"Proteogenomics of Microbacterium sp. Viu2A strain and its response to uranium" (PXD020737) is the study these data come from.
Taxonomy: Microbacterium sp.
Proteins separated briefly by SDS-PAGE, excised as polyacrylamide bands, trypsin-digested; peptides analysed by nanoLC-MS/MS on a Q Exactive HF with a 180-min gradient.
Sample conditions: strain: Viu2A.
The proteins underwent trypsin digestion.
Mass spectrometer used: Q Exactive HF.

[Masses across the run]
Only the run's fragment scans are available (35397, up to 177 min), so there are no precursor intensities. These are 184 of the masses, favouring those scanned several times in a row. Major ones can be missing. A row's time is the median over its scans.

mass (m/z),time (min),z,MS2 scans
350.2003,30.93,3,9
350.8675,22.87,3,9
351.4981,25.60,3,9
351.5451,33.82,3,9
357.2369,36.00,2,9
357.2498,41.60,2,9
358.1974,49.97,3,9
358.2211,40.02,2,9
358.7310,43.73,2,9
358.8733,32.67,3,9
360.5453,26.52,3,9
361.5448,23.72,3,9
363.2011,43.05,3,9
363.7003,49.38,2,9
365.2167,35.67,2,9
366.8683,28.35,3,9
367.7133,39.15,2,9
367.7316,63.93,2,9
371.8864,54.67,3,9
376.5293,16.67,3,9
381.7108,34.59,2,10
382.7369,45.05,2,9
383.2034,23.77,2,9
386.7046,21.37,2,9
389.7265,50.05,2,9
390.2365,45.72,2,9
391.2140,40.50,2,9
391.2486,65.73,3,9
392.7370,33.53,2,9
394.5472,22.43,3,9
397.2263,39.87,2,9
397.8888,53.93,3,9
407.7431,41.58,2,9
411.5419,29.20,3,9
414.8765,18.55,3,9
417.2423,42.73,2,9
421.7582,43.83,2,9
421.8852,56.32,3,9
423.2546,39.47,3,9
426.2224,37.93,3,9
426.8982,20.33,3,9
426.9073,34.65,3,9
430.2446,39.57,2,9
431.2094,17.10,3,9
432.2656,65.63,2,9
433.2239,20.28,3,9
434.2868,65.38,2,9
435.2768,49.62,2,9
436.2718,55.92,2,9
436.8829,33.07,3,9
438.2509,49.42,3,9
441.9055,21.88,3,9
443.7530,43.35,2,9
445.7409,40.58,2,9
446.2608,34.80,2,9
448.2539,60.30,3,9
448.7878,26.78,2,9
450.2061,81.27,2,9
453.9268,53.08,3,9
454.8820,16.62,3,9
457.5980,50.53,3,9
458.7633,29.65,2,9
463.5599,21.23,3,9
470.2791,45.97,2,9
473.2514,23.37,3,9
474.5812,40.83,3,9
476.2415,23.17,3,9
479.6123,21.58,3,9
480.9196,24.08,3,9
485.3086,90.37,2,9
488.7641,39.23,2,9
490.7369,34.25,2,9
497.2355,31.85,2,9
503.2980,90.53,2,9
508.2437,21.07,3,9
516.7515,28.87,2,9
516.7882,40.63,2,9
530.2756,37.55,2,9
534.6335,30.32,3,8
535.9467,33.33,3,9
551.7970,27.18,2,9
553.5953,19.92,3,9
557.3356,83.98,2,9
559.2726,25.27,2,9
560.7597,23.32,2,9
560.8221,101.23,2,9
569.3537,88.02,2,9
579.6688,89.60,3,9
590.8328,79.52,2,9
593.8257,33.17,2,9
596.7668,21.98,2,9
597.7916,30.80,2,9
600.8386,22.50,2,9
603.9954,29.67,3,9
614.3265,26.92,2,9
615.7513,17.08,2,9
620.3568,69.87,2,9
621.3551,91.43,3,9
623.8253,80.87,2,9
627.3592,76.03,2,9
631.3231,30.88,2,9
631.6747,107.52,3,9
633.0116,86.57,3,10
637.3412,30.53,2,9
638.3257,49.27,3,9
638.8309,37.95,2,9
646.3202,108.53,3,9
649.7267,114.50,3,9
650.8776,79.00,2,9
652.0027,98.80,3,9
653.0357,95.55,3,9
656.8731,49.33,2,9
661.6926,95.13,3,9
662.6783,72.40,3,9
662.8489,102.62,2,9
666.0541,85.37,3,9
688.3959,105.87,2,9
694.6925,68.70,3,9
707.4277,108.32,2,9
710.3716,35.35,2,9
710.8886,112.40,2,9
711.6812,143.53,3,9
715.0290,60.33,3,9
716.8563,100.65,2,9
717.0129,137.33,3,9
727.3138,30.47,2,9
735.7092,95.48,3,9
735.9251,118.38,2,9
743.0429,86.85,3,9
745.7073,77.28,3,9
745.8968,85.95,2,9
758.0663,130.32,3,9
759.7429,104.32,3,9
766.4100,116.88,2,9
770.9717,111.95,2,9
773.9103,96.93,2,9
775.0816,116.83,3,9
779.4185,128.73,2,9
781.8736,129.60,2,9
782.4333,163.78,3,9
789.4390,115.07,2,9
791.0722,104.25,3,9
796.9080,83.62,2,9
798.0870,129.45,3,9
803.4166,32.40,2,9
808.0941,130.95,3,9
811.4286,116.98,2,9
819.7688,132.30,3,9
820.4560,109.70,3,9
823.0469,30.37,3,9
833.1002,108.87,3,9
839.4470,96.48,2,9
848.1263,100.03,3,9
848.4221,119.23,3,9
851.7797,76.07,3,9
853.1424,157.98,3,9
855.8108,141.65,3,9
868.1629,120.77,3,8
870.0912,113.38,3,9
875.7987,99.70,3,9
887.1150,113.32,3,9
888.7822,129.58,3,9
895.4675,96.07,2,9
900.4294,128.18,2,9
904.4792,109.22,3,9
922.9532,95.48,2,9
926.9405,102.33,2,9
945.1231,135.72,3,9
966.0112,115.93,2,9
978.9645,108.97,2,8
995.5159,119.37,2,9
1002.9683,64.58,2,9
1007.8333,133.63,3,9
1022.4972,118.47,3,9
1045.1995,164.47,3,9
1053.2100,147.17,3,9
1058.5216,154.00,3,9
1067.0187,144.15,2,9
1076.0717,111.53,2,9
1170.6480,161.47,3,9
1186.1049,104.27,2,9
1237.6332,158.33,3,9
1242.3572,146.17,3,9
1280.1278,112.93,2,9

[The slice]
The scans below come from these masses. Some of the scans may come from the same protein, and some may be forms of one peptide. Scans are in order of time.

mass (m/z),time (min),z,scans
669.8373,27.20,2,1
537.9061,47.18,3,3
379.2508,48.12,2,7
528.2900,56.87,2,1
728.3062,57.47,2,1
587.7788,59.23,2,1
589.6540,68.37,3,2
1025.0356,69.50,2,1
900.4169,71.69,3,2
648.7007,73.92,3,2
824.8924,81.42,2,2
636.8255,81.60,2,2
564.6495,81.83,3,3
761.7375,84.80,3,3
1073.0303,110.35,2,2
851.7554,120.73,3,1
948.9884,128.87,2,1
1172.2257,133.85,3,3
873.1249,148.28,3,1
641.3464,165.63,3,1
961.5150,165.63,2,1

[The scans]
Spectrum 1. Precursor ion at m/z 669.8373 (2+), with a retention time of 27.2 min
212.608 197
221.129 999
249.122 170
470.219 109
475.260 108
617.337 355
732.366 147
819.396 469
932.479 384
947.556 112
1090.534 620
Ion assignments: 221.13 -> a2, 249.12 -> b2, 617.34 -> y5, 732.37 -> y6, 819.40 -> y7, 932.48 -> y8, 1090.53 -> y10
Assignment: TFGTLSDGEQKR 90%

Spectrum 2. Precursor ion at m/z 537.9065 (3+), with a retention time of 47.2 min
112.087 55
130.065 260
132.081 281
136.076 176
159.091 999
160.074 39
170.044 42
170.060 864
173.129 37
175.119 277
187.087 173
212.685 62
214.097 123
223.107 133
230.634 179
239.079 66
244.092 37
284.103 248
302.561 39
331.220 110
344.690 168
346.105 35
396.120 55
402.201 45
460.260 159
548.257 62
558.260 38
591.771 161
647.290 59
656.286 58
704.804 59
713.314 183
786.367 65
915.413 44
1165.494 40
Ion assignments: 112.09 -> immonium R-NH3, 136.08 -> immonium Y, 159.09 -> immonium W, 175.12 -> y1, 230.63 -> y3(2+), 244.09 -> int NE, 284.10 -> b2-NH3, 331.22 -> y2, 344.69 -> y5(2+), 402.20 -> y6(2+), 460.26 -> y3, 548.26 -> y8(2+), 558.26 -> y4-NH3, 591.77 -> y9(2+), 647.29 -> y10-H2O(2+), 656.29 -> y10(2+), 704.80 -> y11-NH3(2+), 713.31 -> y11(2+), 786.37 -> y6-NH3, 915.41 -> y7-NH3
Assignment: WNESYEDIDERR 99%

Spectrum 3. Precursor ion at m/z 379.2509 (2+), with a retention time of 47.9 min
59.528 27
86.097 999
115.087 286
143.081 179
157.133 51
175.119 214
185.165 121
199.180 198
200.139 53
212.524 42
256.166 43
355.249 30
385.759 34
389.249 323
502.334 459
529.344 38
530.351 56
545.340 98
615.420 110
Ion assignments: 86.10 -> immonium L/I, 115.09 -> a2, 143.08 -> b2, 175.12 -> y1, 256.17 -> b3, 389.25 -> y3, 502.33 -> y4, 615.42 -> y5
Assignment: AAIITIR 99%

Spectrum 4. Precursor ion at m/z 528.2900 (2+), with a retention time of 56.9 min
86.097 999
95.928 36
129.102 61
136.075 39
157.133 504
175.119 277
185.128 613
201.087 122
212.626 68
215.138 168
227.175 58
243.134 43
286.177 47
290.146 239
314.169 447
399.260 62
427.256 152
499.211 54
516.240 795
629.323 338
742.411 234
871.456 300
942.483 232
Ion assignments: 86.10 -> immonium L/I, 157.13 -> a2, 175.12 -> y1, 185.13 -> b2, 201.09 -> int AE, 215.14 -> int EL-CO, 227.18 -> int LL, 243.13 -> int EL, 286.18 -> a3, 290.15 -> y2, 314.17 -> b3, 399.26 -> a4, 427.26 -> b4, 499.21 -> y4-NH3, 516.24 -> y4, 629.32 -> y5, 742.41 -> y6, 871.46 -> y7, 942.48 -> y8
Assignment: IAELLPEDR 99%

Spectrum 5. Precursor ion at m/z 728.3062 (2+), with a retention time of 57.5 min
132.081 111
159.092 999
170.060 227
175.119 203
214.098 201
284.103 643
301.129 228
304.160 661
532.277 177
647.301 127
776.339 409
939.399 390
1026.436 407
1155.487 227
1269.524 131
Ion assignments: 159.09 -> immonium W, 175.12 -> y1, 284.10 -> b2-NH3, 301.13 -> b2, 304.16 -> y2, 532.28 -> y4, 647.30 -> y5, 776.34 -> y6, 939.40 -> y7, 1026.44 -> y8, 1155.49 -> y9, 1269.52 -> y10
Assignment: WNESYEDIDER 99%

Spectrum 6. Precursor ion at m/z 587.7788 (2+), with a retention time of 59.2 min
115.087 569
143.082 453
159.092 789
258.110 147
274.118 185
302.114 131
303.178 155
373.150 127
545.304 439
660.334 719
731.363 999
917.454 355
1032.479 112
Ion assignments: 115.09 -> a2, 143.08 -> b2, 159.09 -> immonium W, 258.11 -> b3, 274.12 -> int DW-CO, 302.11 -> int DW, 303.18 -> y2, 373.15 -> int ADW, 545.30 -> y4, 660.33 -> y5, 731.36 -> y6, 917.45 -> y7, 1032.48 -> y8
Assignment: AADWADIEQR 99%

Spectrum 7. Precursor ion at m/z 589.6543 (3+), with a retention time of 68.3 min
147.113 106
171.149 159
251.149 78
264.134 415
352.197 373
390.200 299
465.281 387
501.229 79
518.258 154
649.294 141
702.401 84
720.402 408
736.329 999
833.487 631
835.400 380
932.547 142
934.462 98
Ion assignments: 147.11 -> y1, 251.15 -> int HL, 352.20 -> b3, 390.20 -> y3, 465.28 -> b4, 501.23 -> y4-NH3, 518.26 -> y4, 649.29 -> y5, 702.40 -> b7-H2O, 720.40 -> b7, 736.33 -> y6, 833.49 -> b8, 835.40 -> y7, 932.55 -> b9, 934.46 -> y8
Assignment: LTHLPTGIVVSMQNEK 75%; else ITHLPTGLVVSMQNEK 10%; else ITHIPTGLVVSMQNEK 10%
The I/L forms fit the peaks equally well.

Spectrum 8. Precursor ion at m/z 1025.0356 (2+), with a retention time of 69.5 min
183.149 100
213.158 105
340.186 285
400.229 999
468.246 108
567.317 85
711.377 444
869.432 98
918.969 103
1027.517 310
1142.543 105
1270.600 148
Ion assignments: 213.16 -> b2, 340.19 -> int PIE, 400.23 -> y3, 468.25 -> int PIEQ, 711.38 -> y6, 1027.52 -> y10, 1142.54 -> y11, 1270.60 -> y12
Assignment: LVPIEQVQDGTGTPVDPQR 90%

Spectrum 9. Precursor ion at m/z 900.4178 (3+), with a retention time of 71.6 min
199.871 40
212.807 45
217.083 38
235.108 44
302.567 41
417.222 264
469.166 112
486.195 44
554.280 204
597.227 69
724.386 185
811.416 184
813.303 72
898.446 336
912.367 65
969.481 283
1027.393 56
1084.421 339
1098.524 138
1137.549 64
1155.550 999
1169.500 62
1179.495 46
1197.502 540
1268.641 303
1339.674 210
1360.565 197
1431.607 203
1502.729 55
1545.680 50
Ion assignments: 217.08 -> b2, 235.11 -> int YA, 417.22 -> y4, 469.17 -> b4, 554.28 -> y5, 597.23 -> b5, 724.39 -> y7, 811.42 -> y8, 813.30 -> b7, 898.45 -> y9, 912.37 -> b8, 969.48 -> y10, 1027.39 -> b9, 1084.42 -> b10, 1098.52 -> y11, 1137.55 -> y12-H2O, 1155.55 -> y12, 1169.50 -> a11, 1179.50 -> b11-H2O, 1197.50 -> b11, 1268.64 -> y13, 1339.67 -> y14, 1360.57 -> b12, 1431.61 -> b13, 1502.73 -> y15
Assignment: SEDHQTDVDGLYAIGEASSGLHGANR 99%

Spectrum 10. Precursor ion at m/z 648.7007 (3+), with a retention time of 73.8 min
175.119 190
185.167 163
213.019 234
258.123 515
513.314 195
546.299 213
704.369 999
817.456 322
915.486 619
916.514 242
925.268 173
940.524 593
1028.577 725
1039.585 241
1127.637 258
Ion assignments: 175.12 -> y1, 546.30 -> y6, 704.37 -> y8, 817.46 -> y9, 915.49 -> b8, 916.51 -> y10, 1028.58 -> b9, 1127.64 -> b10
Assignment: ERQISTTVLVIGTGGSGLR 90%

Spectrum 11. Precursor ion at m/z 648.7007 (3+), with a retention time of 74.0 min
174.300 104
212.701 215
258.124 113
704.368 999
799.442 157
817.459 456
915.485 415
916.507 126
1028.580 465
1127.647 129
Same precursor as scan 10 and at about the same time. Recurring here: that scan's b8, b9, b10, y8, y9 and y10.
Ion assignments: 704.37 -> y8, 799.44 -> y9-H2O, 817.46 -> y9, 915.49 -> b8, 916.51 -> y10, 1028.58 -> b9, 1127.65 -> b10
Assignment: ERQISTTVLVIGTGGSGLR 60%

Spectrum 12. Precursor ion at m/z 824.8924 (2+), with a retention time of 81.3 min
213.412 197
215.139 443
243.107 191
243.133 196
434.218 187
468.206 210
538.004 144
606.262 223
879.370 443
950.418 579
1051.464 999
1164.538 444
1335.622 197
Ion assignments: 215.14 -> a2, 243.11 -> int AGN, 243.13 -> b2, 434.22 -> y3, 468.21 -> b5-NH3, 606.26 -> y5, 879.37 -> y7, 950.42 -> y8, 1051.46 -> y9, 1164.54 -> y10, 1335.62 -> y12
Assignment: ELAGNITASWGDQMR 99%

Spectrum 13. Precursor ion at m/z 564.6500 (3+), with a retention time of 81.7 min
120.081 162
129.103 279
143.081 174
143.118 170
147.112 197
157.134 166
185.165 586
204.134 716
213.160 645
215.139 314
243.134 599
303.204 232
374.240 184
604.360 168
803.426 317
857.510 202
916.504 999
Ion assignments: 129.10 -> y1-H2O, 143.08 -> b2, 147.11 -> y1, 204.13 -> y2, 303.20 -> y3, 374.24 -> y4, 857.51 -> y9
Assignment: AAIEIAEHGVDVLAVGK 90%

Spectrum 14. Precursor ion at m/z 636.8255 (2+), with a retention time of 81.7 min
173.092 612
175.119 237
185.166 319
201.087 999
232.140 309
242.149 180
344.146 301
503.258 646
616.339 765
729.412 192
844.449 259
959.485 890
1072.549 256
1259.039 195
Ion assignments: 173.09 -> a2, 175.12 -> y1, 201.09 -> b2, 232.14 -> y2, 344.15 -> int IDD, 503.26 -> y5, 616.34 -> y6, 729.41 -> y7, 844.45 -> y8, 959.49 -> y9, 1072.55 -> y10
Assignment: AEIDDLLAAEGR 99%

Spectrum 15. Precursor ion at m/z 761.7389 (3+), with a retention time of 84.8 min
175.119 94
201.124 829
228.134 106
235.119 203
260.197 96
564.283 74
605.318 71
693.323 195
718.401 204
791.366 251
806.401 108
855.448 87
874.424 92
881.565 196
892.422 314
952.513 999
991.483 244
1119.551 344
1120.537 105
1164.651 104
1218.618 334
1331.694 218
Ion assignments: 201.12 -> int TV, 228.13 -> int VQ, 235.12 -> int PH, 260.20 -> y2, 605.32 -> y5, 693.32 -> int PHITDE, 718.40 -> y6, 791.37 -> b7, 855.45 -> y7, 892.42 -> b8, 952.51 -> y8, 991.48 -> b9, 1119.55 -> b10, 1164.65 -> y10, 1218.62 -> b11, 1331.69 -> b12
Assignment: RGEYLGDTVQVIPHITDEIK 99%

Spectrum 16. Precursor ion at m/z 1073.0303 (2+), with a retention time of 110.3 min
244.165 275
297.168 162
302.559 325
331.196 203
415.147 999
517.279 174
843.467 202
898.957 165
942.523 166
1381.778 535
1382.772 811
Ion assignments: 244.17 -> y2, 331.20 -> y3, 415.15 -> int PDSD, 517.28 -> y4, 843.47 -> y7, 1381.78 -> y12, 1382.77 -> y12 iso1
Assignment: SDFPDSDPTLQVNLVWSPK 90%

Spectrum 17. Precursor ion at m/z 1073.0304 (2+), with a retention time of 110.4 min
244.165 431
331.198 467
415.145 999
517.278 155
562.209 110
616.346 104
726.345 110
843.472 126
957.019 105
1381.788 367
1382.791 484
Same precursor as scan 16 and at about the same time. Shared peaks include scan 16's y2, y3, y4, y7 and y12.
Ion assignments: 244.17 -> y2, 331.20 -> y3, 415.15 -> int PDSD, 517.28 -> y4, 562.21 -> b5, 616.35 -> y5, 843.47 -> y7, 1381.79 -> y12, 1382.79 -> y12 iso1
Assignment: SDFPDSDPTLQVNLVWSPK 90%

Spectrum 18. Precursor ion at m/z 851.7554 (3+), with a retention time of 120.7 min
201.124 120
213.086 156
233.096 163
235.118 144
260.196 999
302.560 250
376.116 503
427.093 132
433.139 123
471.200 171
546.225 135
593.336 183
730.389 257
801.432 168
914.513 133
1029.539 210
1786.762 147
Ion assignments: 213.09 -> int PD, 233.10 -> a2, 235.12 -> int HP, 260.20 -> y2, 376.12 -> b3, 471.20 -> int HAFD, 546.23 -> b5, 593.34 -> y5, 730.39 -> y6, 801.43 -> y7, 914.51 -> y8, 1029.54 -> y9
Assignment: MEDIGIHPDIAGFQDLAHAFDLK 90%

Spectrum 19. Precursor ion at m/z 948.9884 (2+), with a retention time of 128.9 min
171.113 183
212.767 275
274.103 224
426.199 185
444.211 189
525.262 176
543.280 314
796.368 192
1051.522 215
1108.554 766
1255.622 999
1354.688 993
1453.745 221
Ion assignments: 171.11 -> int VA, 274.10 -> b3, 426.20 -> b5-H2O, 444.21 -> b5, 525.26 -> b6-H2O, 543.28 -> b6, 796.37 -> y6, 1051.52 -> y9, 1108.55 -> y10, 1255.62 -> y11, 1354.69 -> y12, 1453.75 -> y13
Assignment: SADVAVVFGAALNQFTMR 90%

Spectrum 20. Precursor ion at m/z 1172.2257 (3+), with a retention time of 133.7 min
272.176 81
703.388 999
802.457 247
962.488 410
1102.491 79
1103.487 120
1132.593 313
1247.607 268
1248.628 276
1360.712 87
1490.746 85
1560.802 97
Ion assignments: 272.18 -> a2, 703.39 -> y7, 802.46 -> y8, 962.49 -> y9, 1102.49 -> b9, 1132.59 -> y11, 1247.61 -> y12, 1248.63 -> y24-H2O(2+), 1360.71 -> y13, 1560.80 -> y15
Assignment: WIPSDLC(+57.02)ETPEGAQEQLAELDGIC(+57.02)VPGGFGIR 90%

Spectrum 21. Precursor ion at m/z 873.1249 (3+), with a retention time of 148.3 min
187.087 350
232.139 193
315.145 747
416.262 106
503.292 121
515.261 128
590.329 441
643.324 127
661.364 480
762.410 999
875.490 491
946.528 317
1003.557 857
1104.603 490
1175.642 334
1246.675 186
Ion assignments: 232.14 -> y2, 315.15 -> b3, 416.26 -> y4, 503.29 -> y5, 515.26 -> b5, 590.33 -> y6, 643.32 -> b7, 661.36 -> y7, 762.41 -> y8, 875.49 -> y9, 946.53 -> y10, 1003.56 -> y11, 1104.60 -> y12, 1175.64 -> y13, 1246.68 -> y14
Assignment: GAWLSGASSALGELAAATGALTASSALGR 99%

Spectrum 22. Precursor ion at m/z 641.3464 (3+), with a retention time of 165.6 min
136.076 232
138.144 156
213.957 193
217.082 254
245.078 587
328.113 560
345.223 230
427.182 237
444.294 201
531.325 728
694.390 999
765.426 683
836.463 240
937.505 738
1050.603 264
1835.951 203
Ion assignments: 136.08 -> immonium Y, 217.08 -> a2, 245.08 -> b2, 328.11 -> b3-H2O, 345.22 -> y3, 427.18 -> b4-H2O, 444.29 -> y4, 531.33 -> y5, 694.39 -> y6, 765.43 -> y7, 836.46 -> y8, 937.51 -> y9, 1050.60 -> y10
Assignment: DETVLNTVLTAAYSVLGR 99%

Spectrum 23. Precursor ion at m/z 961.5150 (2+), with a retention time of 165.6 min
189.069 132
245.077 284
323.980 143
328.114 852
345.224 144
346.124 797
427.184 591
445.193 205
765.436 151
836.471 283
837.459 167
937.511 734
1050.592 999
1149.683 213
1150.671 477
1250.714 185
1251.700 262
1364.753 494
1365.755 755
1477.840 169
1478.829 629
Same neutral mass as scan 22, in a different charge state and at about the same time. Shared peaks include that scan's b2, y3, y7, y8, y9 and y10.
Ion assignments: 245.08 -> b2, 328.11 -> b3-H2O, 345.22 -> y3, 346.12 -> b3, 427.18 -> b4-H2O, 445.19 -> b4, 765.44 -> y7, 836.47 -> y8, 937.51 -> y9, 1050.59 -> y10, 1250.71 -> y12, 1364.75 -> y13, 1365.76 -> y13 iso1, 1477.84 -> y14
Assignment: DETVLNTVLTAAYSVLGR 99%

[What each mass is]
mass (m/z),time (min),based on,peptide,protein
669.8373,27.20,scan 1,TFGTLSDGEQKR,ABC transporter ATP-binding protein (A0ACD4BAW6)
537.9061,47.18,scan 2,WNESYEDIDERR,ABC transporter ATP-binding protein (A0ACD4BAW6)
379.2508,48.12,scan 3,AAIITIR,prfB
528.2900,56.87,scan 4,IAELLPEDR,ilvB
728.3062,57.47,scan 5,WNESYEDIDER,ABC transporter ATP-binding protein (A0ACD4BAW6)
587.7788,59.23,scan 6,AADWADIEQR,kdgA
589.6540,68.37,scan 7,LTHLPTGIVVSMQNEK (I or L uncertain),prfB
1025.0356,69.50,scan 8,LVPIEQVQDGTGTPVDPQR,glgA
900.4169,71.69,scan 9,SEDHQTDVDGLYAIGEASSGLHGANR,FAD-binding protein (A0ACD4B7N3)
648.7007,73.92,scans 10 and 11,ERQISTTVLVIGTGGSGLR,FAD-binding protein (A0ACD4B7N3)
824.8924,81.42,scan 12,ELAGNITASWGDQMR,prfB
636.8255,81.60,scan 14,AEIDDLLAAEGR,FAD-binding protein (A0ACD4B7N3)
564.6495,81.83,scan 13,AAIEIAEHGVDVLAVGK,FAD-binding protein (A0ACD4B7N3)
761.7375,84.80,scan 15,RGEYLGDTVQVIPHITDEIK,CTP synthase (A0ACD4B9K5)
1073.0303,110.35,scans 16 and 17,SDFPDSDPTLQVNLVWSPK,FAD-binding protein (A0ACD4B7N3)
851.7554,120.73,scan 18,MEDIGIHPDIAGFQDLAHAFDLK,FAD-binding protein (A0ACD4B7N3)
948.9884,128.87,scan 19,SADVAVVFGAALNQFTMR,ilvB
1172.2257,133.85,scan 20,WIPSDLC(+57.02)ETPEGAQEQLAELDGIC(+57.02)VPGGFGIR,CTP synthase (A0ACD4B9K5)
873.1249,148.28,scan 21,GAWLSGASSALGELAAATGALTASSALGR,ilvB
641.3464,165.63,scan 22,DETVLNTVLTAAYSVLGR,ABC transporter ATP-binding protein (A0ACD4BAW6)
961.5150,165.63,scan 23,DETVLNTVLTAAYSVLGR,ABC transporter ATP-binding protein (A0ACD4BAW6)

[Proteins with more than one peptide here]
- Scans 1, 2, 5, 22 and 23: 4 peptides of ABC transporter ATP-binding protein (NMQ05_08180, A0ACD4BAW6, Microbacterium maritypicum). These scans cover residues 94-123 and 140-151 of its 261 residues.
- Scans 3, 7 and 12: 3 peptides of Peptide chain release factor 2 (prfB, A0ACD4BA32, Microbacterium maritypicum). These scans cover residues 126-132, 262-277 and 308-322 of its 369 residues.
- Scans 4, 19 and 21: 3 peptides of Acetolactate synthase I/II/III large subunit (ilvB, A0A4Y4B804, Microbacterium maritypicum). These scans cover residues 208-236, 263-280 and 366-374 of its 549 residues.
- Scans 9, 10, 13, 14, 16, 17 and 18: 6 peptides of FAD-binding protein (NMQ05_03100, A0ACD4B7N3, Microbacterium maritypicum). These scans cover residues 5-40, 361-386, 428-439, 480-502 and 528-546 of its 576 residues. Scan 11 may belong here too.
- Scans 15 and 20: 2 peptides of CTP synthase (NMQ05_06785, A0ACD4B9K5, Microbacterium maritypicum). These scans cover residues 115-134 and 342-373 of its 564 residues.